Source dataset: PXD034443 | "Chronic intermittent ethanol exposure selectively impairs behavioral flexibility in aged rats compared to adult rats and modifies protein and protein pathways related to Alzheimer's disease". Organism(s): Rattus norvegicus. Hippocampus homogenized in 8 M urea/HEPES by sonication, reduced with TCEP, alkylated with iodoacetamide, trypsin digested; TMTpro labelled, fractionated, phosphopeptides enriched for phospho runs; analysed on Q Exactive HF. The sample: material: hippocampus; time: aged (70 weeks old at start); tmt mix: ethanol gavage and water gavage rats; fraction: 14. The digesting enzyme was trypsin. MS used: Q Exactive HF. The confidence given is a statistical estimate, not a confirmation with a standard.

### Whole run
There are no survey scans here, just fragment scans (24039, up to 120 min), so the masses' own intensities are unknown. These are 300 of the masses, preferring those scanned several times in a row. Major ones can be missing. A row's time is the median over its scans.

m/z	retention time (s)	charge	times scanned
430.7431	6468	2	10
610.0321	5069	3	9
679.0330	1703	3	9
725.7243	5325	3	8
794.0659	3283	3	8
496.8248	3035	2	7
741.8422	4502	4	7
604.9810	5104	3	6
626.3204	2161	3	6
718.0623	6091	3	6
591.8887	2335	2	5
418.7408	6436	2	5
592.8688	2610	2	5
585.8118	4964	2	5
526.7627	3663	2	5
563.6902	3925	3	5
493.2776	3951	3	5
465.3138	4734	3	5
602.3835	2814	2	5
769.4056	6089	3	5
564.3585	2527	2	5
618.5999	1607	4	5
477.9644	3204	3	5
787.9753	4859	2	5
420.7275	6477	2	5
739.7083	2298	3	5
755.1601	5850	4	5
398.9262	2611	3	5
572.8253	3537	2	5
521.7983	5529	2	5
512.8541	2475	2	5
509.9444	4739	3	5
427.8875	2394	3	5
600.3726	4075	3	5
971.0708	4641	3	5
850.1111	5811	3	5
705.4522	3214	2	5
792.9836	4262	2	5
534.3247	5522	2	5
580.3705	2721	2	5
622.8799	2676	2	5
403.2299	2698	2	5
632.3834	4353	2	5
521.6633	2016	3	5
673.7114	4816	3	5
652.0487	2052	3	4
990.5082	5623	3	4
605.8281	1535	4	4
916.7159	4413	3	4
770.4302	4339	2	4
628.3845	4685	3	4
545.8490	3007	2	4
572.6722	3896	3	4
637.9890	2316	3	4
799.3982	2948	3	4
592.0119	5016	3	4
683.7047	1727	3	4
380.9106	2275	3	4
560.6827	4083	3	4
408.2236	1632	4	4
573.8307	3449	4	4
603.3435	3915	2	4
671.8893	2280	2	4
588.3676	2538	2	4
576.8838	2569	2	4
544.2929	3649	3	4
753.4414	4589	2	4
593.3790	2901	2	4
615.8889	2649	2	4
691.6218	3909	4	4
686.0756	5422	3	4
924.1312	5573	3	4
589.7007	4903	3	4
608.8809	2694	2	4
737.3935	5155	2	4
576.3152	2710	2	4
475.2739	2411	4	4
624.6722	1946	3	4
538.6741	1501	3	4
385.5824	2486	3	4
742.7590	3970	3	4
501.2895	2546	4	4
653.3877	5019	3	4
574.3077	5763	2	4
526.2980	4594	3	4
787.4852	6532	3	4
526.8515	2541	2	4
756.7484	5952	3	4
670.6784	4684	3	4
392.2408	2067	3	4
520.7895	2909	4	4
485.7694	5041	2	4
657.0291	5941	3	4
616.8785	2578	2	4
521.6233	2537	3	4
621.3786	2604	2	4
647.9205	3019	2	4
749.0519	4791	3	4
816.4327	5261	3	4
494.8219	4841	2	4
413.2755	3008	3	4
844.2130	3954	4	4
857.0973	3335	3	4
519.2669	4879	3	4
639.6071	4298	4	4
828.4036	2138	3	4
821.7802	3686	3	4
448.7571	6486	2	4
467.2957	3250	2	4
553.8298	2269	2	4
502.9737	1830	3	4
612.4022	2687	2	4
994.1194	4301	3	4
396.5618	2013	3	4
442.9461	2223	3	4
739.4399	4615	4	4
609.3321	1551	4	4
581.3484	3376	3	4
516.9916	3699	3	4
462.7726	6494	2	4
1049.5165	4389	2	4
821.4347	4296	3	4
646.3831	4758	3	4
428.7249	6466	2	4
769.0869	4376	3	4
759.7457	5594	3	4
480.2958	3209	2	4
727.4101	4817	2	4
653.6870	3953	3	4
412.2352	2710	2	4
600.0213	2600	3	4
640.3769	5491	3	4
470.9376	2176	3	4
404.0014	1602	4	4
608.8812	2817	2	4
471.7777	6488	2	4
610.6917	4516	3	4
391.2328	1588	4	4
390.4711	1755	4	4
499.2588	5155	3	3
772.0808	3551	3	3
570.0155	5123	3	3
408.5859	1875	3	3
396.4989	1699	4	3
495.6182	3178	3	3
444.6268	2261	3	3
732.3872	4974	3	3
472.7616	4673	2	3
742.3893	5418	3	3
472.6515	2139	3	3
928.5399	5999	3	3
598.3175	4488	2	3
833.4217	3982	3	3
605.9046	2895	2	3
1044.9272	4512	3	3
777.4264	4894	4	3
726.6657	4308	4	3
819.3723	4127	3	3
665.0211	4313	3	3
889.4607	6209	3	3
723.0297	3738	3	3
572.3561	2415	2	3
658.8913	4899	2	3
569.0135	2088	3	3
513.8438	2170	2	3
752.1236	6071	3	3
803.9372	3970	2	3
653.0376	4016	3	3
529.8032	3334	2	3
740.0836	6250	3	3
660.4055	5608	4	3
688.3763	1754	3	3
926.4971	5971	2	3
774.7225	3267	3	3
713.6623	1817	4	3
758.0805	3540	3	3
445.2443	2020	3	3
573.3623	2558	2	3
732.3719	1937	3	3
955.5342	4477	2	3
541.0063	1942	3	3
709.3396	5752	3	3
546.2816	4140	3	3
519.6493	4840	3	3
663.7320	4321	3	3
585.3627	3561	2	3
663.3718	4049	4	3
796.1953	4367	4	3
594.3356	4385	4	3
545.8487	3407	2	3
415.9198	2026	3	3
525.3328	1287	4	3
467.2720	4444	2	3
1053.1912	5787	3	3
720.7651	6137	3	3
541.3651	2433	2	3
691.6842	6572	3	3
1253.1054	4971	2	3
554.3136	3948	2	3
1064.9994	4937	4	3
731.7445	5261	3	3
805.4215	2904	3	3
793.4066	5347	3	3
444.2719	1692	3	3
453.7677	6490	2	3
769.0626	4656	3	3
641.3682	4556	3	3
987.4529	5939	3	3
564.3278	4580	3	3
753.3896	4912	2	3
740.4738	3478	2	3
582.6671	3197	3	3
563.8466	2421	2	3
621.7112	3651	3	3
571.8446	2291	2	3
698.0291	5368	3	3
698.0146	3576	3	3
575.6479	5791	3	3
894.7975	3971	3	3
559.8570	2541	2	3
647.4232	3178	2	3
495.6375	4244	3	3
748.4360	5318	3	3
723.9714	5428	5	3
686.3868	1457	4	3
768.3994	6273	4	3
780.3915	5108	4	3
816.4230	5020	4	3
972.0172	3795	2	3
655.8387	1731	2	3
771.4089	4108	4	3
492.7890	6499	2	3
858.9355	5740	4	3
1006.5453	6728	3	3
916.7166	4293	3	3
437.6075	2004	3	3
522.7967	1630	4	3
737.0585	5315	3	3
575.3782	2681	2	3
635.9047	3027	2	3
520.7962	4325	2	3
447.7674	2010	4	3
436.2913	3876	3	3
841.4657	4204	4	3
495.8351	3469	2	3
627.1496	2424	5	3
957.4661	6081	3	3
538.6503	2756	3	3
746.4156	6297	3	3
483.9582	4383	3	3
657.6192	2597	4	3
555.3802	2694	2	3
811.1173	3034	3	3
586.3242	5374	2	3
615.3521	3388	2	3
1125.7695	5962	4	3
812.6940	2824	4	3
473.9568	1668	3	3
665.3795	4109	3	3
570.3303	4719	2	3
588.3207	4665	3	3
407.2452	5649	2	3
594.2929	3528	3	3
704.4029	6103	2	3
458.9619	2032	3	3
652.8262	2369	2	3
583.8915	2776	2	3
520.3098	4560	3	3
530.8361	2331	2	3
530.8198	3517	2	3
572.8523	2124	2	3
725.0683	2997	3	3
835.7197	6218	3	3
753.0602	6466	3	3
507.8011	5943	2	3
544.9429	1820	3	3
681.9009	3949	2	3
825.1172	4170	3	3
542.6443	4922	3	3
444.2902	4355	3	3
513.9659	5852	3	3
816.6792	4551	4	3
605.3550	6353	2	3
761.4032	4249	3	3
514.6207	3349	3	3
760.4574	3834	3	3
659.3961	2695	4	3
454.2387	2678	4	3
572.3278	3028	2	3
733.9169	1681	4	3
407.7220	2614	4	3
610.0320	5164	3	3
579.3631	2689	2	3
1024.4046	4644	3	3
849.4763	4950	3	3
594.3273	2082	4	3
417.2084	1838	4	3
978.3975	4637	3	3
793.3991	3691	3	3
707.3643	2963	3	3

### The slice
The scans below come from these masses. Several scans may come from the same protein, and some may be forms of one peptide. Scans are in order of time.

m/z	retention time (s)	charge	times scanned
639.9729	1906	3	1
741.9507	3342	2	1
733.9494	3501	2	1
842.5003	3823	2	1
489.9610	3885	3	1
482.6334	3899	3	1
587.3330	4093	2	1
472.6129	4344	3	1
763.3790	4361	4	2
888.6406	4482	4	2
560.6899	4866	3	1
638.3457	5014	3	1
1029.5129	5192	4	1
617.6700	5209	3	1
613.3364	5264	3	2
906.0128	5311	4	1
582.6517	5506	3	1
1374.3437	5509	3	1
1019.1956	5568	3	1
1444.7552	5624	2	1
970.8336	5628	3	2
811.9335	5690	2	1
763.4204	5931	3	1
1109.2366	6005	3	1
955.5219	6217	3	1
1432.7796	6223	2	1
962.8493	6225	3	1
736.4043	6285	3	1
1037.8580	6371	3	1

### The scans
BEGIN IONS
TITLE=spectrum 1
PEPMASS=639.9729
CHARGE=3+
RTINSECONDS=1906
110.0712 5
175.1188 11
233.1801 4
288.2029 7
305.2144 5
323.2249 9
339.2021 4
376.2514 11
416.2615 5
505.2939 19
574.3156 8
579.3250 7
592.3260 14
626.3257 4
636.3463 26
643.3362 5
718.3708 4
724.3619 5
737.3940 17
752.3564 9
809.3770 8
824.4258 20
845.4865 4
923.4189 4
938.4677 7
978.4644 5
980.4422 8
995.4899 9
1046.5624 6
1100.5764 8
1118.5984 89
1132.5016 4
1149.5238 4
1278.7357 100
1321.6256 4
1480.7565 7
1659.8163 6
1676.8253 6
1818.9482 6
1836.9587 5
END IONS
Call: [+304.2071]-AESC[+57.0215]GNGNSTGYQIR [secure]
Source protein: ATP-dependent DNA/RNA helicase DHX36 (Dhx36, D4A2Z8)
What each peak is: 636.3463 is y5; 824.4258 is y7; 505.2939 is b2; 737.3940 is y6; 592.3260 is b3; 175.1188 is y1; 376.2514 is b1; 752.3564 is b4; 995.4899 is y9; 574.3156 is b3-H2O; 809.3770 is b5; 980.4422 is b7; 579.3250 is y4; 938.4677 is y8; 288.2029 is y2; 978.4644 is y9-NH3; 416.2615 is y3; 724.3619 is a4; 305.2144 is tag ion; 1149.5238 is y11-NH3; 923.4189 is b6

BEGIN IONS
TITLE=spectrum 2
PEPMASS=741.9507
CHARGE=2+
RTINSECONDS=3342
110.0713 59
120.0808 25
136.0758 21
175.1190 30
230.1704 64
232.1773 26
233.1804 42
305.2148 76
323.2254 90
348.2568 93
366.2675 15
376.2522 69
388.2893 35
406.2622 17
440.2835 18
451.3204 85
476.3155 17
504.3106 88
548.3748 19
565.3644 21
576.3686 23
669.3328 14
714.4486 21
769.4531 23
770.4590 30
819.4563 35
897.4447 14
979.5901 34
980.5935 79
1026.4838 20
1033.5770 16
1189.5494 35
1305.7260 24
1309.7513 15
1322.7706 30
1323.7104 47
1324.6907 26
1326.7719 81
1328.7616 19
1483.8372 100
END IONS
Call: [+304.2071]-AQPLGFNK[+304.2071] [favoured]
Source protein: Low-density lipoprotein receptor-related protein 4 (Lrp4, Q9QYP1), if the peptide is right
What each peak is: 348.2568 is a1; 504.3106 is b2; 451.3204 is y1; 305.2148 is tag ion; 376.2522 is b1; 979.5901 is y6; 120.0808 is immonium F; 769.4531 is y4; 565.3644 is y2; 714.4486 is b4; 476.3155 is a2

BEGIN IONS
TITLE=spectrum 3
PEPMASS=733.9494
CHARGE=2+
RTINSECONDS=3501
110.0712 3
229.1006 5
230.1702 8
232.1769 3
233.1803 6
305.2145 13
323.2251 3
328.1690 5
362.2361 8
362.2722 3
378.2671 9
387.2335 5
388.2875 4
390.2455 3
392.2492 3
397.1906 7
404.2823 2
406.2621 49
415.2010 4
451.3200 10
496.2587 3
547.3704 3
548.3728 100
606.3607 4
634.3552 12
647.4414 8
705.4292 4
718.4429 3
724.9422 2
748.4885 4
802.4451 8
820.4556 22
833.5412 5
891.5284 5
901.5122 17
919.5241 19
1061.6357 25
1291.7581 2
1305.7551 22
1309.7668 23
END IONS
Call: [+304.2071]-TPMVSVPK[+304.2071] [secure]
Source protein: Oxysterol-binding protein (Osbpl8, A0A0G2JXN8)
What each peak is: 548.3728 is y2; 406.2621 is b1; 1061.6357 is y7; 820.4556 is b5; 919.5241 is b6; 901.5122 is b6-H2O; 305.2145 is tag ion; 634.3552 is b3; 451.3200 is y1; 378.2671 is a1; 802.4451 is b5-H2O; 647.4414 is y3; 833.5412 is y5; 891.5284 is a6; 229.1006 is internal PM; 328.1690 is internal PMV; 415.2010 is internal PMVS; 606.3607 is a3; 724.9422 is precursor-H2O^2

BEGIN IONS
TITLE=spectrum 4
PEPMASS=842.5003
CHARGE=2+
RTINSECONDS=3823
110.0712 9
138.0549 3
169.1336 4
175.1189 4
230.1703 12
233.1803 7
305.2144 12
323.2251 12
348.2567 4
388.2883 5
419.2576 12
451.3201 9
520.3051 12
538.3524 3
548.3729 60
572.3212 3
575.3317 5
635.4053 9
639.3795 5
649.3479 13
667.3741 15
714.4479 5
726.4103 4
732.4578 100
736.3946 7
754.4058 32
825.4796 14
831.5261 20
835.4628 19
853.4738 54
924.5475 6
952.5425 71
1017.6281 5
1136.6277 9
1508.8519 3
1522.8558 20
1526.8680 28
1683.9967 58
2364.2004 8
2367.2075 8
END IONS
Call: [+304.2071]-NTFSVVPSPK[+304.2071] [secure]
Source protein: Tubulin beta-5 chain (Tubb5, P69897) (or a close relative)
What each peak is: 732.4578 is y4; 952.5425 is b6; 548.3729 is y2; 1683.9967 is precursor; 853.4738 is b5; 754.4058 is b4; 831.5261 is y5; 835.4628 is b5-H2O; 667.3741 is b3; 825.4796 is a5; 520.3051 is b2; 305.2144 is tag ion; 419.2576 is b1; 635.4053 is y3; 451.3201 is y1; 1136.6277 is b8; 736.3946 is b4-H2O; 924.5475 is a6; 1017.6281 is y7; 639.3795 is a3; 714.4479 is y4-H2O; 726.4103 is a4

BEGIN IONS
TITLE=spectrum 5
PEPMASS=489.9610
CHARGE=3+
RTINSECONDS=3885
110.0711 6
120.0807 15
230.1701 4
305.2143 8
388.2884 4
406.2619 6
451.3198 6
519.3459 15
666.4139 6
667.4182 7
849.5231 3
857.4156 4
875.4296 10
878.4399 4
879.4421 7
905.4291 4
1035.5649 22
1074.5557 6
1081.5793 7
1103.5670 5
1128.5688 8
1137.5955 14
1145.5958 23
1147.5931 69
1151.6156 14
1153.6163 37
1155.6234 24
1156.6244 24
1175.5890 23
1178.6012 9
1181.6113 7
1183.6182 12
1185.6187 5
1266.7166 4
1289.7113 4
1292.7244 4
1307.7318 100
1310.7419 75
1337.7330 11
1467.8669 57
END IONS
Call: [+304.2071]-TLFVTEK[+304.2071] and a sodium ion in place of a proton (+21.982 Da), position not fixed by the fragments [uncertain]
Source protein: Sideroflexin-5 (Sfxn5, Q8CFD0), if the peptide is right
What each peak is: 1467.8669 is precursor; 519.3459 is b2; 120.0807 is immonium F; 305.2143 is tag ion; 406.2619 is b1; 666.4139 is b3; 451.3198 is y1

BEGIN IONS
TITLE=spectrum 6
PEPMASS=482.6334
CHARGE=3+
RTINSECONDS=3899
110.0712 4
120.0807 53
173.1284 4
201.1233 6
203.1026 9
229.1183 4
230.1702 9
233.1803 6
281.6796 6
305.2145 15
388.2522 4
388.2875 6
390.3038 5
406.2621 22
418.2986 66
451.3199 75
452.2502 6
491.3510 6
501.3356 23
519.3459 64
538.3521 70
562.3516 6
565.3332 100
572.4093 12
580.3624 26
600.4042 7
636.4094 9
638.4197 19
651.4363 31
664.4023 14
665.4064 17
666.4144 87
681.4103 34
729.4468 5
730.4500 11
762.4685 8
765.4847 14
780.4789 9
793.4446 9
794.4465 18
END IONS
Call: [+304.2071]-TLFVTEK[+304.2071] [secure]
Source protein: Sideroflexin-5 (Sfxn5, Q8CFD0)
What each peak is: 666.4144 is b3; 451.3199 is y1; 519.3459 is b2; 120.0807 is immonium F; 681.4103 is y3; 580.3624 is y2; 501.3356 is b2-H2O; 406.2621 is b1; 638.4197 is a3; 305.2145 is tag ion; 765.4847 is b4; 780.4789 is y4; 762.4685 is y4-H2O; 562.3516 is y2-H2O; 491.3510 is a2; 201.1233 is internal VT; 281.6796 is y2-H2O^2; 173.1284 is internal VT-CO

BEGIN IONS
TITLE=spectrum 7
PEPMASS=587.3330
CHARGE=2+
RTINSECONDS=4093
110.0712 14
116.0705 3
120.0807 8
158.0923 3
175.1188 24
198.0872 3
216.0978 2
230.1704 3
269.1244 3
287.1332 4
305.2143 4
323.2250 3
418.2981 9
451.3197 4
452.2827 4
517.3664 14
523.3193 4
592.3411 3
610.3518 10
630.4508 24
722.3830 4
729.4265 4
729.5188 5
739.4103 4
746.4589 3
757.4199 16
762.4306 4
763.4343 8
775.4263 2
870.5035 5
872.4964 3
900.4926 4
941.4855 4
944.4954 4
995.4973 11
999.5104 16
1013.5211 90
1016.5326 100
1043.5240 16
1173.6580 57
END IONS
Call: [+304.2071]-FASFIER [secure]
Source protein: Neurofilament light polypeptide (Nefl, P19527)
What each peak is: 1173.6580 is precursor; 175.1188 is y1; 757.4199 is b4; 610.3518 is b3; 120.0807 is immonium F; 870.5035 is b5; 287.1332 is y2-NH3; 722.3830 is y6; 739.4103 is b4-H2O; 305.2143 is tag ion; 729.4265 is a4; 452.2827 is b1; 523.3193 is b2; 592.3411 is b3-H2O; 158.0923 is y1-NH3

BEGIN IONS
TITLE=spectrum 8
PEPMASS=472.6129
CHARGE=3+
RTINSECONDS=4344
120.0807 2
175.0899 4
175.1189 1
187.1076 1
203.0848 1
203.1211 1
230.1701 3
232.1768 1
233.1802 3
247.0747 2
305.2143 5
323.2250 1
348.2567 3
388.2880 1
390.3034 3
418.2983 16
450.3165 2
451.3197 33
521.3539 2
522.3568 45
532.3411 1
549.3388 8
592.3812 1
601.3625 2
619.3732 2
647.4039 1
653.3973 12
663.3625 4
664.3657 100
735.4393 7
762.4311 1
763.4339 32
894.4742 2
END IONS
Call: [+304.2071]-LMDVMAK[+304.2071] [secure]
Source protein: Splicing factor 3a, subunit 3 (Sf3a3, Q4KLI7)
What each peak is: 664.3657 is b3; 522.3568 is y2; 451.3197 is y1; 763.4339 is b4; 418.2983 is b1; 653.3973 is y3; 549.3388 is b2; 735.4393 is y4-NH3; 305.2143 is tag ion; 175.0899 is internal MA-CO; 390.3034 is a1; 894.4742 is b5; 247.0747 is internal MD; 203.0848 is internal MA

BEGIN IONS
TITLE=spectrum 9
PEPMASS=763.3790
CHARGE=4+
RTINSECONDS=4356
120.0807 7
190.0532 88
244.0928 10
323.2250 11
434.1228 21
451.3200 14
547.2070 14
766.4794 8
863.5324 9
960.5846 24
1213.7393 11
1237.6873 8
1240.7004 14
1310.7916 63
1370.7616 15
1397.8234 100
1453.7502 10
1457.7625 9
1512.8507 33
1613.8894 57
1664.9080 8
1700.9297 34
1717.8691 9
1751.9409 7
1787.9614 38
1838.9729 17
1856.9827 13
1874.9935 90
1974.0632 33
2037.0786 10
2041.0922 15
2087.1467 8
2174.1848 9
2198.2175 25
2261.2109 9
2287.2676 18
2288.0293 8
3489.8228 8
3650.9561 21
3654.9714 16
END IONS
Call: [+42.0106]-M[+15.9949]EDIDQSSLVSSSTDSPPRPPPAFK[+304.2071] [secure]
Source protein: Reticulon-4 (Rtn4, Q9JK11)
What each peak is: 1397.8234 is y10; 1874.9935 is y15; 190.0532 is b1; 1310.7916 is y9; 1613.8894 is y12; 1787.9614 is y14; 1700.9297 is y13; 1974.0632 is y16; 1512.8507 is y11; 960.5846 is y6; 434.1228 is b3; 547.2070 is b4; 451.3200 is y1; 1856.9827 is y15-H2O; 1213.7393 is y8; 244.0928 is internal DQ; 2261.2109 is y19; 863.5324 is y5; 2174.1848 is y18; 2087.1467 is y17; 766.4794 is y4; 120.0807 is immonium F

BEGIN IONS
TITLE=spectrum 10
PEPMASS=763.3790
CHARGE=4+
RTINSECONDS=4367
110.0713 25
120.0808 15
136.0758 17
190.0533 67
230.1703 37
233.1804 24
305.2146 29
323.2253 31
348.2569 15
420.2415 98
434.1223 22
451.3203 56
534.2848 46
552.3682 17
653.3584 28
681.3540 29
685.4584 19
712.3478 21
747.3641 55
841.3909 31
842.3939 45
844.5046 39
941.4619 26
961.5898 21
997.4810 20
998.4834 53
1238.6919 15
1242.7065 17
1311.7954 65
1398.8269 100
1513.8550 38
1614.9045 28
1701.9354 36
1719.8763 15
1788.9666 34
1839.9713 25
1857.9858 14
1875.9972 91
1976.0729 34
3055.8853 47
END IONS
The same precursor as scan 9 and at about the same time. Recurring here: that scan's b1, b3 and y1.
Call: [+42.0106]-M[+15.9949]EDIDQSSLVSSSTDSPPRPPPAFK[+304.2071] [uncertain]
Source protein: Reticulon-4 (Rtn4, Q9JK11), if the peptide is right
What each peak is: 190.0533 is b1; 451.3203 is y1; 305.2146 is tag ion; 434.1223 is b3; 120.0808 is immonium F; 1857.9858 is y15-NH3

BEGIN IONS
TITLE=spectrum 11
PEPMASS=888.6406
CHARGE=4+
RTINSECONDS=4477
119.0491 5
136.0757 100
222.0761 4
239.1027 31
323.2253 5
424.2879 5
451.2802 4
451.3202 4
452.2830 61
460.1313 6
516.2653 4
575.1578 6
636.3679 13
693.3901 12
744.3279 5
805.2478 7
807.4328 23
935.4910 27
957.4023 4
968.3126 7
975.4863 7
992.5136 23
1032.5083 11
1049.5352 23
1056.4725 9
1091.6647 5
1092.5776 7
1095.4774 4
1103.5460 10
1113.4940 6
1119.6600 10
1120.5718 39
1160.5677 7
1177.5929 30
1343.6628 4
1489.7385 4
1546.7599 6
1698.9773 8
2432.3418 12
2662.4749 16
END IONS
Call: [+304.2071]-FPSGNQGGAGPSQGSGGGTGGNVYTEDNDDDLYG [probable]
Source protein: Transitional endoplasmic reticulum ATPase (Vcp, P46462)
What each peak is: 136.0757 is immonium Y; 452.2830 is b1; 1120.5718 is b9; 239.1027 is y2; 1177.5929 is b10; 935.4910 is b6; 992.5136 is b7; 807.4328 is b5; 1049.5352 is b8; 636.3679 is b3; 693.3901 is b4; 1032.5083 is b8-NH3; 1103.5460 is b9-NH3; 975.4863 is b7-NH3; 1092.5776 is a9; 1160.5677 is b10-NH3; 460.1313 is internal DNDD; 1546.7599 is b14; 424.2879 is a1; 1343.6628 is b12-H2O; 1489.7385 is b13

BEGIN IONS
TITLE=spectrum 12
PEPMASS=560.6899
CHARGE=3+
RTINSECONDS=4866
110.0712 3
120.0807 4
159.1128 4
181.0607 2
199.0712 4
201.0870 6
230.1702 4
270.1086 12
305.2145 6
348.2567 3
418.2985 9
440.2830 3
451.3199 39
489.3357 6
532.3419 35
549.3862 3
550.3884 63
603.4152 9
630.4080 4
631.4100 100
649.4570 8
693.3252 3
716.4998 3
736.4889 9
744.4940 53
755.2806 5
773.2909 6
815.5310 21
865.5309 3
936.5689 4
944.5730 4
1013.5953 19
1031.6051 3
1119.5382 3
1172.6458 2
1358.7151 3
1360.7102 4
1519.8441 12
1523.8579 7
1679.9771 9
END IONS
Call: [+304.2071]-LNVIAESVVK[+304.2071] [secure]
Source protein: FIG4 phosphoinositide 5-phosphatase (Fig4, A6KTC8)
What each peak is: 631.4100 is b3; 550.3884 is y2; 744.4940 is b4; 451.3199 is y1; 532.3419 is b2; 815.5310 is b5; 1013.5953 is b7-H2O; 736.4889 is y4; 603.4152 is a3; 418.2985 is b1; 649.4570 is y3; 201.0870 is internal AE; 305.2145 is tag ion; 944.5730 is b6; 936.5689 is y6; 865.5309 is y5; 1031.6051 is b7; 716.4998 is a4

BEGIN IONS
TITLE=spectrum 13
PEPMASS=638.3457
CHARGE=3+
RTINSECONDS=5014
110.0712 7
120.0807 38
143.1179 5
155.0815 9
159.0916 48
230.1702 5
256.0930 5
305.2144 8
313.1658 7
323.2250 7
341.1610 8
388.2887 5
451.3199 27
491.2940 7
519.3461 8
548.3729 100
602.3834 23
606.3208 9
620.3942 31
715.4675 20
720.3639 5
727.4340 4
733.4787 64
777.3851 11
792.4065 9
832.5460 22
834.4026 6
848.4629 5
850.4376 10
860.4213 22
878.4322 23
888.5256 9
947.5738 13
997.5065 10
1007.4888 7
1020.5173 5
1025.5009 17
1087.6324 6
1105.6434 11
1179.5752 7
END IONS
Call: [+304.2071]-WDNGTFPGWPK[+304.2071] [secure]
Source protein: Splicing factor 3a, subunit 3 (Sf3a3, Q4KLI7)
What each peak is: 548.3729 is y2; 159.0916 is immonium W; 120.0807 is immonium F; 451.3199 is y1; 878.4322 is b5; 860.4213 is b5-H2O; 1025.5009 is b6; 777.3851 is b4; 850.4376 is a5; 997.5065 is a6; 888.5256 is y5; 606.3208 is b2; 155.0815 is internal PG; 305.2144 is tag ion; 341.1610 is internal PGW; 1007.4888 is b6-H2O; 1179.5752 is b8; 491.2940 is b1; 720.3639 is b3

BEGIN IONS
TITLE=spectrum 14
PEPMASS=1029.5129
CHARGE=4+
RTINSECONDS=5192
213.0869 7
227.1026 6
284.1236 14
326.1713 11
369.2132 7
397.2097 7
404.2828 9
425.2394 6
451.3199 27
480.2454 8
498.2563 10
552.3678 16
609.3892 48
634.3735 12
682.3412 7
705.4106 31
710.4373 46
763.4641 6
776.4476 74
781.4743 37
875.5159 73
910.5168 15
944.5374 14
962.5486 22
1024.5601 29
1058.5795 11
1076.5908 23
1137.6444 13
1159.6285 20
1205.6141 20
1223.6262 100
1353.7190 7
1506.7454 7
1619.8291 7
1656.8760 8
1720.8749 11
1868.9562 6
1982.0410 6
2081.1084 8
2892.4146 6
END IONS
Call: [+304.2071]-VTEAAVSNM[+15.9949]PEGLTPDLVQEAC[+57.0215]ESELNEATGTK[+304.2071] [secure]
Source protein: Reticulon-4 (Rtn4, Q9JK11)
What each peak is: 1223.6262 is b9; 776.4476 is b5; 875.5159 is b6; 609.3892 is y3; 710.4373 is y4; 781.4743 is y5; 705.4106 is b4; 1024.5601 is y7; 451.3199 is y1; 1076.5908 is b8; 962.5486 is b7; 1159.6285 is b9-CH4SO; 1205.6141 is b9-H2O; 552.3678 is y2; 910.5168 is y6; 944.5374 is b7-H2O; 284.1236 is internal PEG; 1137.6444 is y8; 634.3735 is b3; 1058.5795 is b8-H2O; 326.1713 is internal PDL; 1720.8749 is b14; 498.2563 is internal PEGLT; 404.2828 is b1; 1656.8760 is b14-CH4SO; 2081.1084 is b18-CH4SO; 397.2097 is internal PEGL; 1353.7190 is y10; 1506.7454 is b12; 369.2132 is internal GLTP; 682.3412 is internal PDLVQE; 1619.8291 is b13; 213.0869 is internal PD; 227.1026 is internal PE; 1982.0410 is b17-CH4SO; 763.4641 is y5-H2O; 1868.9562 is b16-CH4SO; 425.2394 is internal PDLV; 2892.4146 is y24

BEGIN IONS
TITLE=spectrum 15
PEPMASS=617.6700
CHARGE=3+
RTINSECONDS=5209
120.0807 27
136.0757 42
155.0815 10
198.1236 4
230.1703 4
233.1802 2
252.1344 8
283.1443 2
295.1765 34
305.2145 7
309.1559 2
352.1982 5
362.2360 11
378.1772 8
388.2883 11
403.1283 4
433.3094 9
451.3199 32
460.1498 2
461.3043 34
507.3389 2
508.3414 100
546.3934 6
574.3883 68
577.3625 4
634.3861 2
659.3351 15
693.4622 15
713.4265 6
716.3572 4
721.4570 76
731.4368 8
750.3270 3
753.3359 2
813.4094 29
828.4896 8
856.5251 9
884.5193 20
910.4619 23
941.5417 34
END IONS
Call: [+304.2071]-GVLFYGPPGC[+47.9847]GK[+304.2071] [probable]
Source protein: Transitional endoplasmic reticulum ATPase (Vcp, P46462)
What each peak is: 508.3414 is y2; 721.4570 is b4; 574.3883 is b3; 136.0757 is immonium Y; 941.5417 is b6; 461.3043 is b2; 451.3199 is y1; 813.4094 is y5; 120.0807 is immonium F; 910.4619 is y6; 884.5193 is b5; 693.4622 is a4; 659.3351 is y3; 362.2360 is b1; 155.0815 is internal GP; 856.5251 is a5; 433.3094 is a2; 252.1344 is internal GPP; 305.2145 is tag ion; 546.3934 is a3; 716.3572 is y4; 403.1283 is internal PPGC[+47.9847]; 460.1498 is internal PPGC[+47.9847]G; 309.1559 is internal GPPG

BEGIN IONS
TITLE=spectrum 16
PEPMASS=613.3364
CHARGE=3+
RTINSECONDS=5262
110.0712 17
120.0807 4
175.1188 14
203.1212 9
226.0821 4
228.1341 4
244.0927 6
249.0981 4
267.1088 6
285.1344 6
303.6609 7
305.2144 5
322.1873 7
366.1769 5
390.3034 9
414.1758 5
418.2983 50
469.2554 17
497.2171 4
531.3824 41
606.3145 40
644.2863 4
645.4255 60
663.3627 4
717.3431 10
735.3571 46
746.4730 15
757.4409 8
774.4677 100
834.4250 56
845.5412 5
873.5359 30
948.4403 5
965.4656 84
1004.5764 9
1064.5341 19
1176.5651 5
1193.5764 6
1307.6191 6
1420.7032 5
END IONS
Call: [+304.2071]-LLNEVMVEHFFR [secure]
Source protein: Required for meiotic nuclear division 5 homolog A (Rmnd5a, A0ABK0M194)
What each peak is: 774.4677 is b4; 965.4656 is y7; 645.4255 is b3; 834.4250 is y6; 418.2983 is b1; 735.3571 is y5; 531.3824 is b2; 606.3145 is y4; 873.5359 is b5; 1064.5341 is y8; 110.0712 is immonium H; 469.2554 is y3; 746.4730 is a4; 175.1188 is y1; 717.3431 is y5-H2O; 1004.5764 is b6; 390.3034 is a1; 757.4409 is b4-NH3; 303.6609 is y4^2; 322.1873 is y2; 1307.6191 is y10; 244.0927 is internal NE; 267.1088 is internal EH; 1193.5764 is y9; 285.1344 is internal HF; 305.2144 is tag ion; 948.4403 is y7-NH3; 414.1758 is internal EHF; 366.1769 is internal VEH; 1420.7032 is y11; 845.5412 is a5; 120.0807 is immonium F; 226.0821 is internal NE-H2O; 497.2171 is internal MVEH; 249.0981 is internal EH-H2O; 228.1341 is internal LN

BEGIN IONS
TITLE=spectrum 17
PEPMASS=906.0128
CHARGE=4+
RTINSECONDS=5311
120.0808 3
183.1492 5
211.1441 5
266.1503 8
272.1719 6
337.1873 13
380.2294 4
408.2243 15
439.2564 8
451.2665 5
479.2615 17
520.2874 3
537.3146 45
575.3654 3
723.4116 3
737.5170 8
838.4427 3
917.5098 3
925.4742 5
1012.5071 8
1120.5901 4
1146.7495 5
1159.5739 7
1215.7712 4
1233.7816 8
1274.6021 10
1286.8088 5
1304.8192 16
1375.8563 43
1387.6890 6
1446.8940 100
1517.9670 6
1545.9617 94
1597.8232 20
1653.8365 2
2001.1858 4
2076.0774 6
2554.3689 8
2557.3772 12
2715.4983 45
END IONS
Call: [+304.2071]-K[+304.2071]PAAGLSAAAVPPAAAAPLLDFSSDSVPPAPR [secure]
Source protein: Reticulon-4 (Rtn4, Q9JK11)
What each peak is: 1446.8940 is b10; 1545.9617 is b11; 537.3146 is y5; 1375.8563 is b9; 1597.8232 is y15; 479.2615 is internal PPAAAA; 1304.8192 is b8; 408.2243 is internal PPAAA; 337.1873 is internal PPAA; 1274.6021 is y12; 439.2564 is internal PLLD; 737.5170 is b1; 266.1503 is internal PPA; 1233.7816 is b7; 1012.5071 is y10; 1159.5739 is y11; 1517.9670 is a11; 272.1719 is y2; 2076.0774 is y21; 1387.6890 is y13; 1286.8088 is b8-H2O; 211.1441 is internal PL; 183.1492 is internal PL-CO; 1146.7495 is b6; 925.4742 is y9; 1215.7712 is b7-H2O; 520.2874 is y5-NH3; 120.0808 is immonium F; 723.4116 is y7; 838.4427 is y8

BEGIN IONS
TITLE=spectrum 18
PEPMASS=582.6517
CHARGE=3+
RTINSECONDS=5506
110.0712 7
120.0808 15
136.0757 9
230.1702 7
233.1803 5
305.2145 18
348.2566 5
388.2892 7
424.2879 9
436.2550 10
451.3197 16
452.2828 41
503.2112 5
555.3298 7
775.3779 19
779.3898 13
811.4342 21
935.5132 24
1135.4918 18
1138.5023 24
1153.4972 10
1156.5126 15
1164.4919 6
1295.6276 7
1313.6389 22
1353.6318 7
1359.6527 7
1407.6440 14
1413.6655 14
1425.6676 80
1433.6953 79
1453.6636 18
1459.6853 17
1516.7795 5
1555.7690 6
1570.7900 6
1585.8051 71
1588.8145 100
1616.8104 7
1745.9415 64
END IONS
Call: unassigned

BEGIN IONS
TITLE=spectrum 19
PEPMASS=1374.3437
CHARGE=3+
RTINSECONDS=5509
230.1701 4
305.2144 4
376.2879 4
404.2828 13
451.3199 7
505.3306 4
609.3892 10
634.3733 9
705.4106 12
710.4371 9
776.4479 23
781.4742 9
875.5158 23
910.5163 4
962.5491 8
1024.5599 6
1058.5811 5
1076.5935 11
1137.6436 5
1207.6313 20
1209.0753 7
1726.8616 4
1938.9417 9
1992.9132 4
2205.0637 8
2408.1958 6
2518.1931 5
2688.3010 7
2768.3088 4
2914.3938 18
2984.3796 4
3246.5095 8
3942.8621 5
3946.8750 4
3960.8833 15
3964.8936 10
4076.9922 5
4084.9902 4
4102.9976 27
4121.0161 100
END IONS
Against scan 14, this peptide measures about 5.99 Da heavier. The peaks in common include scan 14's b8, y1, y3, y4, y5, y6, y7 and y8.
Call: [+304.2071]-VTEAAVSNMPEGLTPDLVQEAC[+57.0215]ESELNEATGTK[+304.2071] + a sodium ion in place of a proton (+21.982 Da) (site open) [probable]
Source protein: Reticulon-4 (Rtn4, Q9JK11)
What each peak is: 4121.0161 is precursor; 776.4479 is b5; 875.5158 is b6; 1207.6313 is b9; 2914.3938 is y24; 404.2828 is b1; 705.4106 is b4; 1076.5935 is b8; 609.3892 is y3; 710.4371 is y4; 1938.9417 is b16; 781.4742 is y5; 634.3733 is b3; 3246.5095 is y27; 962.5491 is b7; 2688.3010 is y22; 451.3199 is y1; 1209.0753 is y19^2; 1024.5599 is y7; 2408.1958 is b20; 1058.5811 is b8-H2O; 2518.1931 is y20; 1137.6436 is y8; 910.5163 is y6; 2984.3796 is b25; 376.2879 is a1; 305.2144 is tag ion; 505.3306 is b2; 2768.3088 is b23

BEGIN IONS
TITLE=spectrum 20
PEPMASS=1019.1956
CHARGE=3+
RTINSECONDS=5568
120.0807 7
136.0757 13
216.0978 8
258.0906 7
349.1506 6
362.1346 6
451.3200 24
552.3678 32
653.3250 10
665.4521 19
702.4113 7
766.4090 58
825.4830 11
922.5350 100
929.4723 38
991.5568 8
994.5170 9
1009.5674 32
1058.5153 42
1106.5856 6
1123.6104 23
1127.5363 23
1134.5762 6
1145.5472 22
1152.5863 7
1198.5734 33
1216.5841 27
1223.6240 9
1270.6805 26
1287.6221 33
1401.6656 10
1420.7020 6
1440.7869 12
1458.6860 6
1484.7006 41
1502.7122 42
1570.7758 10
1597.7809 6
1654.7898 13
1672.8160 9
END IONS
Call: [+304.2071]-M[+15.9949]SNIYESAANTLGIFNSPC[+57.0215]LTK[+304.2071] [secure]
Source protein: Copine 4 (Cpne4, A0ABK0LVU1)
What each peak is: 922.5350 is y5; 766.4090 is b4; 1502.7122 is b11; 1058.5153 is b6; 1484.7006 is b11-H2O; 929.4723 is b5; 1198.5734 is b8-H2O; 1287.6221 is b9; 552.3678 is y2; 1009.5674 is y6; 1216.5841 is b8; 1270.6805 is y8; 451.3200 is y1; 1123.6104 is y7; 1127.5363 is b7-H2O; 1145.5472 is b7; 665.4521 is y3; 136.0757 is immonium Y; 1440.7869 is y10; 825.4830 is y4; 653.3250 is b3; 1401.6656 is b10; 994.5170 is b6-CH4SO; 1223.6240 is b9-CH4SO; 1672.8160 is b13; 216.0978 is internal NT; 991.5568 is y6-H2O; 258.0906 is internal PC[+57.0215]; 1152.5863 is b8-CH4SO; 702.4113 is b4-CH4SO; 120.0807 is immonium F; 1597.7809 is b12-H2O; 1106.5856 is y7-NH3; 349.1506 is internal FNS

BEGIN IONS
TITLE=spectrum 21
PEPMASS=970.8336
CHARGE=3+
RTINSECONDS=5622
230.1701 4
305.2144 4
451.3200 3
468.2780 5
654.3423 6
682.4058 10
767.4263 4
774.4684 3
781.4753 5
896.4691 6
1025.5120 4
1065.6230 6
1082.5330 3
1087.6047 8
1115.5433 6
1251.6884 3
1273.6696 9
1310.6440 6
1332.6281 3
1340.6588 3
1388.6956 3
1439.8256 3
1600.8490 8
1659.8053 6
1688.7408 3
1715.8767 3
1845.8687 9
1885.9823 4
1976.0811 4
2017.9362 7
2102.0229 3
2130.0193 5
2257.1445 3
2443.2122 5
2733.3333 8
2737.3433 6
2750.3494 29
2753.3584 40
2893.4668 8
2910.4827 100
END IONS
Call: [+304.2071]-YGELEEGIDVLDADGNLVGSSK[+304.2071] with a sodium ion in place of a proton (+21.982 Da); the site is not settled [probable]
Source protein: Sideroflexin-5 (Sfxn5, Q8CFD0)
What each peak is: 2910.4827 is precursor; 682.4058 is y4; 1845.8687 is b14; 1600.8490 is y13; 1065.6230 is y8; 654.3423 is b3; 1659.8053 is b12; 1310.6440 is b9; 896.4691 is b5; 2130.0193 is b17; 468.2780 is b1; 2443.2122 is y21; 781.4753 is y5; 1025.5120 is b6; 767.4263 is b4; 305.2144 is tag ion; 1885.9823 is y16; 2102.0229 is a17; 1082.5330 is b7; 1388.6956 is y11; 451.3200 is y1; 1715.8767 is y14; 1251.6884 is y10; 2257.1445 is y19

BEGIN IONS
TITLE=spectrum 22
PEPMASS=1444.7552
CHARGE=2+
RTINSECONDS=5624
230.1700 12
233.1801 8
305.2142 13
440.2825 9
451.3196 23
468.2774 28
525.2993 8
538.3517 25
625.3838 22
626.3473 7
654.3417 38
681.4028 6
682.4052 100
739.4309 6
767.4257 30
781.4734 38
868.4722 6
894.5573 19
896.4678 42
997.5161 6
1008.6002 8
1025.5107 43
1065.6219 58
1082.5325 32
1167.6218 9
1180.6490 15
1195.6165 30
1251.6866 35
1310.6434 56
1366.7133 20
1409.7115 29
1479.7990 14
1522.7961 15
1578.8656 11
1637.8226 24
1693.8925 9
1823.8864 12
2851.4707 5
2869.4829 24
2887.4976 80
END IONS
Relative to scan 21, this peptide measures about 21.98 Da lighter. Shared peaks include scan 21's b6, b7, b9, y1, y4, y5, y8 and y10. Shifted by that mass: scan 21's b12 to 1637.8226, b14 to 1823.8864, y11 to 1366.7133, y13 to 1578.8656, y14 to 1693.8925.
Call: [+304.2071]-YGELEEGIDVLDADGNLVGSSK[+304.2071] [secure]
Source protein: Sideroflexin-5 (Sfxn5, Q8CFD0)
What each peak is: 682.4052 is y4; 1065.6219 is y8; 1310.6434 is b9; 1025.5107 is b6; 896.4678 is b5; 781.4734 is y5; 654.3417 is b3; 1251.6866 is y10; 1082.5325 is b7; 1195.6165 is b8; 767.4257 is b4; 1409.7115 is b10; 468.2774 is b1; 538.3517 is y2; 1637.8226 is b12; 451.3196 is y1; 625.3838 is y3; 1366.7133 is y11; 894.5573 is y6; 1180.6490 is y9; 1522.7961 is b11; 1479.7990 is y12; 305.2142 is tag ion; 1823.8864 is b14; 1578.8656 is y13; 440.2825 is a1; 1167.6218 is a8; 1693.8925 is y14; 1008.6002 is y7; 525.2993 is b2; 626.3473 is a3; 739.4309 is a4; 997.5161 is a6; 868.4722 is a5

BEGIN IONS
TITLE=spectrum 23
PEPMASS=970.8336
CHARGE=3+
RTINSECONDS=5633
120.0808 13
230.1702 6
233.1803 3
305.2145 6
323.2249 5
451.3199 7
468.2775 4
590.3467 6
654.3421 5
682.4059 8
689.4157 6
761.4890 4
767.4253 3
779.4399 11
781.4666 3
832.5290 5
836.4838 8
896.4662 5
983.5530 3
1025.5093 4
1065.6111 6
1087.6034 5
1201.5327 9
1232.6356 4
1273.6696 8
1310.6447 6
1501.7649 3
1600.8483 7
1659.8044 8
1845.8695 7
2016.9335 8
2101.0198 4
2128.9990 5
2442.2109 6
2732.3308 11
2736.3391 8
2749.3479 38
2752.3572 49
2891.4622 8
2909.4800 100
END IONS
The same precursor as scan 21 and at about the same time. A modification may sit on another residue here, which would move the fragments between the two sites. Recurring here: scan 21's b5, b6, b9, b14, y1, y4, y5 and y13.
Call: [+304.2071]-YGELEEGIDVLDADGNLVGSSK[+304.2071] with a sodium ion in place of a proton (+21.982 Da); the site is not settled [probable]
Source protein: Sideroflexin-5 (Sfxn5, Q8CFD0)
What each peak is: 1273.6696 is y10; 2016.9335 is b16; 682.4059 is y4; 1600.8483 is y13; 451.3199 is y1; 1845.8695 is b14; 305.2145 is tag ion; 1310.6447 is b9; 654.3421 is b3; 896.4662 is b5; 468.2775 is b1; 1025.5093 is b6; 767.4253 is b4; 781.4666 is y5

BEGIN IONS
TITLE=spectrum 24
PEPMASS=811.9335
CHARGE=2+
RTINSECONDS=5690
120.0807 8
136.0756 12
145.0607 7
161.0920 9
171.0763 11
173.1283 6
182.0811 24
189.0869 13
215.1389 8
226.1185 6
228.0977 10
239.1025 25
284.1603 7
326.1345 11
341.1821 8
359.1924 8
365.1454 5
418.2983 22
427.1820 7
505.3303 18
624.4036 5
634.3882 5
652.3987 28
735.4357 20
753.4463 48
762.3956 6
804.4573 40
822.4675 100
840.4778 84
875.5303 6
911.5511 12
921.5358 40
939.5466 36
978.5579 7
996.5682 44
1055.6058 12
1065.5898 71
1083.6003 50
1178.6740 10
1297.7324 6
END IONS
Call: [+304.2071]-LSFTSVGSITSGY [secure]
Source protein: Neurofilament light polypeptide (Nefl, P19527)
What each peak is: 822.4675 is b5-H2O; 840.4778 is b5; 1065.5898 is b8-H2O; 1083.6003 is b8; 753.4463 is b4; 996.5682 is b7; 921.5358 is b6-H2O; 939.5466 is b6; 652.3987 is b3; 239.1025 is y2; 182.0811 is y1; 418.2983 is b1; 735.4357 is b4-H2O; 505.3303 is b2; 189.0869 is internal TS; 1055.6058 is a8; 136.0756 is immonium Y; 911.5511 is a6; 171.0763 is internal TS-H2O; 326.1345 is y3; 1178.6740 is b9-H2O; 161.0920 is internal TS-CO; 215.1389 is internal IT; 120.0807 is immonium F; 359.1924 is internal GSIT; 145.0607 is internal GS; 427.1820 is y4; 978.5579 is b7-H2O; 1297.7324 is b10; 634.3882 is b3-H2O; 624.4036 is a3

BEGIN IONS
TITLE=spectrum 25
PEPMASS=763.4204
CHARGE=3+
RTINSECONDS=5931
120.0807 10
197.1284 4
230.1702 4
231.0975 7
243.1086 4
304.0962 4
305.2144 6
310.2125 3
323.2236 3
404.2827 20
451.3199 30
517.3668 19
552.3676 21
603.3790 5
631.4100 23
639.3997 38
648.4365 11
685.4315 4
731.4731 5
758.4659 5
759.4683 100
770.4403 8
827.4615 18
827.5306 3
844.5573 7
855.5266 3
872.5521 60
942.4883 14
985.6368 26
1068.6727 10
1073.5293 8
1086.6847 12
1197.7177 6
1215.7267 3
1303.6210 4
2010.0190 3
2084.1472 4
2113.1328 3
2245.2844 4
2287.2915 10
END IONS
Call: [+304.2071]-VINQILTEMDGMSTK[+304.2071] [secure]
Source protein: Transitional endoplasmic reticulum ATPase (Vcp, P46462)
What each peak is: 759.4683 is b4; 872.5521 is b5; 639.3997 is y3; 451.3199 is y1; 985.6368 is b6; 631.4100 is b3; 552.3676 is y2; 404.2827 is b1; 517.3668 is b2; 827.4615 is y5; 942.4883 is y6; 1086.6847 is b7; 1068.6727 is b7-H2O; 1073.5293 is y7; 770.4403 is y4; 844.5573 is a5; 231.0975 is internal TE; 305.2144 is tag ion; 1197.7177 is b8-H2O; 731.4731 is a4; 304.0962 is internal MDG; 1303.6210 is y9; 243.1086 is internal NQ; 1215.7267 is b8; 855.5266 is b5-NH3

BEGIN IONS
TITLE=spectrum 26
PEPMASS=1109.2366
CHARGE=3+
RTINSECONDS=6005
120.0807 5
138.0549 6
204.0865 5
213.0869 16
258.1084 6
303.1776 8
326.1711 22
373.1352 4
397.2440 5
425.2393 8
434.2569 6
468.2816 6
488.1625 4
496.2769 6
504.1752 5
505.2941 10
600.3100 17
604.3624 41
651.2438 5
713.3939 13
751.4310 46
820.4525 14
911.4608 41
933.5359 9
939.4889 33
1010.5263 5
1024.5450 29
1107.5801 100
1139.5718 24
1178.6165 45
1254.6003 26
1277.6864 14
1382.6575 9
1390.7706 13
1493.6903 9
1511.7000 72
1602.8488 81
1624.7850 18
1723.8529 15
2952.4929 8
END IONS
Call: [+304.2071]-EAVFC[+57.0215]LDDQELVPDLVAPAPELPAEQR [secure]
Source protein: Conserved oligomeric Golgi complex subunit 8 (Cog8, A6IYY8)
What each peak is: 1107.5801 is y10; 1602.8488 is y15; 1511.7000 is b10; 751.4310 is b4; 1178.6165 is y11; 604.3624 is b3; 911.4608 is b5; 939.4889 is y8; 1024.5450 is b6; 1254.6003 is b8; 1139.5718 is b7; 326.1711 is internal PDL; 1624.7850 is b11; 600.3100 is y5; 213.0869 is internal PD; 1723.8529 is b12; 1277.6864 is y12; 713.3939 is y6; 1390.7706 is y13; 505.2941 is b2; 1382.6575 is b9; 1493.6903 is b10-H2O; 425.2393 is internal LVPD; 303.1776 is y2; 258.1084 is internal QE; 434.2569 is b1; 496.2769 is internal PDLVA; 1010.5263 is y9; 120.0807 is immonium F; 504.1752 is internal C[+57.0215]LDD; 488.1625 is internal DDQE; 373.1352 is internal DQE

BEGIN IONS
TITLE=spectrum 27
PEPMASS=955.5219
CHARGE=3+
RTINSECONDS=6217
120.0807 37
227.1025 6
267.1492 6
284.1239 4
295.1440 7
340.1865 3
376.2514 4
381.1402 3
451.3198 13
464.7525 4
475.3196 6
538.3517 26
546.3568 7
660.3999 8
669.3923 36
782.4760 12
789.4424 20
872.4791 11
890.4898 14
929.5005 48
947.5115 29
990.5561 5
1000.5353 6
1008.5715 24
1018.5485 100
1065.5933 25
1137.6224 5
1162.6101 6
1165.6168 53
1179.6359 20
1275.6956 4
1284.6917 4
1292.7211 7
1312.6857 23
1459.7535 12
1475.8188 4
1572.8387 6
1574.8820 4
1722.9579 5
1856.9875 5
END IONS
Call: [+304.2071]-AVANETGAFFFLINGPEIMSK[+304.2071] [secure]
Source protein: Transitional endoplasmic reticulum ATPase (Vcp, P46462)
What each peak is: 1018.5485 is b8; 1165.6168 is b9; 929.5005 is b7-H2O; 120.0807 is immonium F; 669.3923 is y3; 947.5115 is b7; 538.3517 is y2; 1065.5933 is y7; 1008.5715 is y6; 1312.6857 is b10; 1179.6359 is y8; 789.4424 is b5; 890.4898 is b6; 451.3198 is y1; 782.4760 is y4; 1459.7535 is b11; 872.4791 is b6-H2O; 660.3999 is b4; 295.1440 is internal FF; 546.3568 is b3; 1292.7211 is y9; 475.3196 is b2; 1572.8387 is b12; 1000.5353 is b8-H2O; 267.1492 is internal FF-CO; 1162.6101 is y8-NH3; 227.1025 is internal PE; 1856.9875 is b15; 990.5561 is y6-H2O; 1137.6224 is a9; 1275.6956 is y9-NH3; 284.1239 is internal GPE; 376.2514 is b1; 1284.6917 is a10; 340.1865 is internal PEI

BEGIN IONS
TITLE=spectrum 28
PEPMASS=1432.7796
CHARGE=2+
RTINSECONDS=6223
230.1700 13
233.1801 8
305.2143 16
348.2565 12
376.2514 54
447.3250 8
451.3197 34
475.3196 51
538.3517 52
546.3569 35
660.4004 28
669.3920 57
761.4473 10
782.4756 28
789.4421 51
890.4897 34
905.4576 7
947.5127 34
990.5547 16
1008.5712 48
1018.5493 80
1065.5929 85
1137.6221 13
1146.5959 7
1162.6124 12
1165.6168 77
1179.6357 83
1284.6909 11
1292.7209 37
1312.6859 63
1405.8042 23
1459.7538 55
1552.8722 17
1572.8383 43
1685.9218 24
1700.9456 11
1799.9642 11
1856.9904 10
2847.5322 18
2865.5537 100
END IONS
The same neutral mass as scan 27, at another charge and at about the same time. Recurring here: that scan's y1, y2, y3, y4, y6, y7, y8 and y9.
Call: [+304.2071]-AVANETGAFFFLINGPEIMSK[+304.2071] [secure]
Source protein: Transitional endoplasmic reticulum ATPase (Vcp, P46462)
What each peak is: 1065.5929 is y7; 1179.6357 is y8; 1018.5493 is b8; 1165.6168 is b9; 1312.6859 is b10; 669.3920 is y3; 1459.7538 is b11; 376.2514 is b1; 538.3517 is y2; 789.4421 is b5; 475.3196 is b2; 1008.5712 is y6; 1572.8383 is b12; 1292.7209 is y9; 546.3569 is b3; 890.4897 is b6; 451.3197 is y1; 947.5127 is b7; 660.4004 is b4; 782.4756 is y4; 1685.9218 is b13; 1405.8042 is y10; 1552.8722 is y11; 305.2143 is tag ion; 990.5547 is y6-H2O; 1137.6221 is a9; 1162.6124 is y8-NH3; 348.2565 is a1; 1284.6909 is a10; 1799.9642 is b14; 761.4473 is a5; 1856.9904 is b15; 447.3250 is a2

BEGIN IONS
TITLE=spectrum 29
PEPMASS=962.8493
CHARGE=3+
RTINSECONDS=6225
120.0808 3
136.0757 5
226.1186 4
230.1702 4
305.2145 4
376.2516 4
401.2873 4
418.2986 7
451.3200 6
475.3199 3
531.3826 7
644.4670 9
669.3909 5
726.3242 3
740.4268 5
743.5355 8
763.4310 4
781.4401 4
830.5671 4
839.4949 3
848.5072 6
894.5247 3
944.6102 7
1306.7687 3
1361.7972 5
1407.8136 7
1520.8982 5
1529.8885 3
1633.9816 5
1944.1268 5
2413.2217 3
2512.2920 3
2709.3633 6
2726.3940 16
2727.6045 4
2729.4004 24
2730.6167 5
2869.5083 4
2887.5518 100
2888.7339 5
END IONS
Call: [+304.2071]-AVANETGAFFFLINGPEIMSK[+304.2071] plus a sodium ion in place of a proton (+21.982 Da), site not determined [uncertain]
Source protein: Transitional endoplasmic reticulum ATPase (Vcp, P46462), if the peptide is right
What each peak is: 451.3200 is y1; 669.3909 is y3; 305.2145 is tag ion; 376.2516 is b1; 120.0808 is immonium F; 475.3199 is b2

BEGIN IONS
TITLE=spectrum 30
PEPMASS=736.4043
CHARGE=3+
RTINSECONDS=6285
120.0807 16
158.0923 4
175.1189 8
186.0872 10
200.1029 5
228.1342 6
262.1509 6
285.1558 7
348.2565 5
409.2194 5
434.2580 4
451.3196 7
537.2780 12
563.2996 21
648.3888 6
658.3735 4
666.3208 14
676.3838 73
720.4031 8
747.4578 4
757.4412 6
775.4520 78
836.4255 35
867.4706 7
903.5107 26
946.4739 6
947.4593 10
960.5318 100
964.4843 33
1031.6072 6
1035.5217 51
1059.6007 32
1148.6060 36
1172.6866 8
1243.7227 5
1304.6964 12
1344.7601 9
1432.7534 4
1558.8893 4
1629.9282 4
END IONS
Call: [+304.2071]-EELVQGVLAQVAEQFSR [secure]
Source protein: High affinity cGMP-specific 3',5'-cyclic phosphodiesterase 9A (Pde9a, Q8QZV1)
What each peak is: 960.5318 is b6; 775.4520 is b4; 676.3838 is b3; 1035.5217 is y9; 1148.6060 is y10; 836.4255 is y7; 964.4843 is y8; 1059.6007 is b7; 903.5107 is b5; 563.2996 is b2; 120.0807 is immonium F; 666.3208 is y5; 1304.6964 is y12; 537.2780 is y4; 186.0872 is internal QG; 947.4593 is y8-NH3; 175.1189 is y1; 1172.6866 is b8; 285.1558 is internal VQG; 757.4412 is b4-H2O; 1031.6072 is a7; 228.1342 is internal VQ; 262.1509 is y2; 946.4739 is y8-H2O; 648.3888 is a3; 409.2194 is y3; 200.1029 is internal AQ; 1243.7227 is b9; 658.3735 is b3-H2O; 434.2580 is b1; 1432.7534 is y13; 747.4578 is a4; 158.0923 is y1-NH3

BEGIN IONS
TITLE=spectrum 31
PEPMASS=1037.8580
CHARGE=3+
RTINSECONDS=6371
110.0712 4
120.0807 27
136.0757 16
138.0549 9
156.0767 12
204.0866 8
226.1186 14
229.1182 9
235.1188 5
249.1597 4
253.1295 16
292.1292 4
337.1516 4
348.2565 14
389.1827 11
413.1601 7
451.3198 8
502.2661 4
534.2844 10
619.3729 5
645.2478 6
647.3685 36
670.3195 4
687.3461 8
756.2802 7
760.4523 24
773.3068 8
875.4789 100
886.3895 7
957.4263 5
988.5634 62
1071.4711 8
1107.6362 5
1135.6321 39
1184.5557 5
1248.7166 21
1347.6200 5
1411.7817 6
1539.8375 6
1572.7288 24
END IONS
Call: [+304.2071]-DNIIDLFLYQPQYLNAIQTMC[+57.0215]PH [secure]
Source protein: Eukaryotic translation initiation factor 3 subunit E (Eif3e, Q641X8)
What each peak is: 875.4789 is b5; 988.5634 is b6; 1135.6321 is b7; 647.3685 is b3; 120.0807 is immonium F; 1572.7288 is y13; 760.4523 is b4; 1248.7166 is b8; 253.1295 is y2; 136.0757 is immonium Y; 226.1186 is internal QP; 156.0767 is y1; 389.1827 is internal YQP; 534.2844 is b2; 229.1182 is internal ID; 773.3068 is y6; 1071.4711 is y9; 687.3461 is internal PQYLNA; 413.1601 is y3; 886.3895 is y7; 756.2802 is y6-NH3; 645.2478 is y5; 1539.8375 is b10; 1411.7817 is b9; 1184.5557 is y10; 235.1188 is y2-H2O; 1107.6362 is a7; 1347.6200 is y11; 957.4263 is y8; 619.3729 is a3; 502.2661 is internal LYQP; 110.0712 is immonium H; 292.1292 is internal YQ

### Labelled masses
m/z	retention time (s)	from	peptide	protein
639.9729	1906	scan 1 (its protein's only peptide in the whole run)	[+304.2071]-AESC[+57.0215]GNGNSTGYQIR	Dhx36 (rests on one peptide)
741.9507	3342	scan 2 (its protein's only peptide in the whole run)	[+304.2071]-AQPLGFNK[+304.2071] (uncertain)	Lrp4, if the peptide is right (rests on one peptide)
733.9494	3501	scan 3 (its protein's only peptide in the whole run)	[+304.2071]-TPMVSVPK[+304.2071]	Osbpl8 (rests on one peptide)
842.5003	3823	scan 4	[+304.2071]-NTFSVVPSPK[+304.2071]	Tubb5 (or a close relative)
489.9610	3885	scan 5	[+304.2071]-TLFVTEK[+304.2071] with a sodium ion in place of a proton (+21.982 Da); the site is not settled (only a guess)	Sfxn5, if the peptide is right
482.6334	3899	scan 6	[+304.2071]-TLFVTEK[+304.2071]	Sfxn5
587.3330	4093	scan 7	[+304.2071]-FASFIER	Nefl
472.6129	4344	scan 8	[+304.2071]-LMDVMAK[+304.2071]	Sf3a3
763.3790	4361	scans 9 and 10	[+42.0106]-M[+15.9949]EDIDQSSLVSSSTDSPPRPPPAFK[+304.2071]	Rtn4
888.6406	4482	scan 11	[+304.2071]-FPSGNQGGAGPSQGSGGGTGGNVYTEDNDDDLYG	Vcp
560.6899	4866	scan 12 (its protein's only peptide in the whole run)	[+304.2071]-LNVIAESVVK[+304.2071]	Fig4 (rests on one peptide)
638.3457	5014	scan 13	[+304.2071]-WDNGTFPGWPK[+304.2071]	Sf3a3
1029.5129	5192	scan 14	[+304.2071]-VTEAAVSNM[+15.9949]PEGLTPDLVQEAC[+57.0215]ESELNEATGTK[+304.2071]	Rtn4
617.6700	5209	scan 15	[+304.2071]-GVLFYGPPGC[+47.9847]GK[+304.2071]	Vcp
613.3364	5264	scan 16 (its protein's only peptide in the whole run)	[+304.2071]-LLNEVMVEHFFR	Rmnd5a (rests on one peptide)
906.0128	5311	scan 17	[+304.2071]-K[+304.2071]PAAGLSAAAVPPAAAAPLLDFSSDSVPPAPR	Rtn4
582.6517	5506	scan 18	unassigned	-
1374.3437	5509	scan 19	[+304.2071]-VTEAAVSNMPEGLTPDLVQEAC[+57.0215]ESELNEATGTK[+304.2071] + a sodium ion in place of a proton (+21.982 Da) (site open)	Rtn4
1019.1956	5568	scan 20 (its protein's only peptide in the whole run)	[+304.2071]-M[+15.9949]SNIYESAANTLGIFNSPC[+57.0215]LTK[+304.2071]	Cpne4 (rests on one peptide)
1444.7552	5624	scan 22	[+304.2071]-YGELEEGIDVLDADGNLVGSSK[+304.2071]	Sfxn5
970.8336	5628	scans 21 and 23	[+304.2071]-YGELEEGIDVLDADGNLVGSSK[+304.2071] with a sodium ion in place of a proton (+21.982 Da); the site is not settled	Sfxn5
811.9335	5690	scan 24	[+304.2071]-LSFTSVGSITSGY	Nefl
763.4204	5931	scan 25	[+304.2071]-VINQILTEMDGMSTK[+304.2071]	Vcp
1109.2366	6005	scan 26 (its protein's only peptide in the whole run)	[+304.2071]-EAVFC[+57.0215]LDDQELVPDLVAPAPELPAEQR	Cog8 (rests on one peptide)
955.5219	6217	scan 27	[+304.2071]-AVANETGAFFFLINGPEIMSK[+304.2071]	Vcp
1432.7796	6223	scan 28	[+304.2071]-AVANETGAFFFLINGPEIMSK[+304.2071]	Vcp
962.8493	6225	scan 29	[+304.2071]-AVANETGAFFFLINGPEIMSK[+304.2071] and a sodium ion in place of a proton (+21.982 Da), position not fixed by the fragments (only a guess)	Vcp, if the peptide is right
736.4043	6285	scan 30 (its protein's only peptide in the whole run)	[+304.2071]-EELVQGVLAQVAEQFSR	Pde9a (rests on one peptide)
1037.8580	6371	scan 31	[+304.2071]-DNIIDLFLYQPQYLNAIQTMC[+57.0215]PH	Eif3e

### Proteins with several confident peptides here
- Scans 6, 21, 22 and 23: 2 peptides of Sideroflexin-5 (Sfxn5, Q8CFD0). These scans cover residues 54-60 and 223-244 of its 342 residues. Scan 5 may belong here too.
- Scans 7 and 24: 2 peptides of Neurofilament light polypeptide (Nefl, P19527). These scans cover residues 101-107 and 401-413 of its 542 residues.
- Scans 8 and 13: 2 peptides of Splicing factor 3a, subunit 3 (Sf3a3, Q4KLI7). These scans cover residues 18-24 and 221-231 of its 501 residues.
- Scans 9, 14, 17 and 19: 3 peptides of Reticulon-4 (Rtn4, Q9JK11). These scans cover residues 1-25, 60-91 and 515-547 of its 1163 residues. Scan 10 may belong here too.
- Scans 11, 15, 25, 27 and 28: 4 peptides of Transitional endoplasmic reticulum ATPase (Vcp, P46462). These scans cover residues 257-277, 513-524, 600-614 and 773-806 of its 806 residues. Scan 29 may belong here too.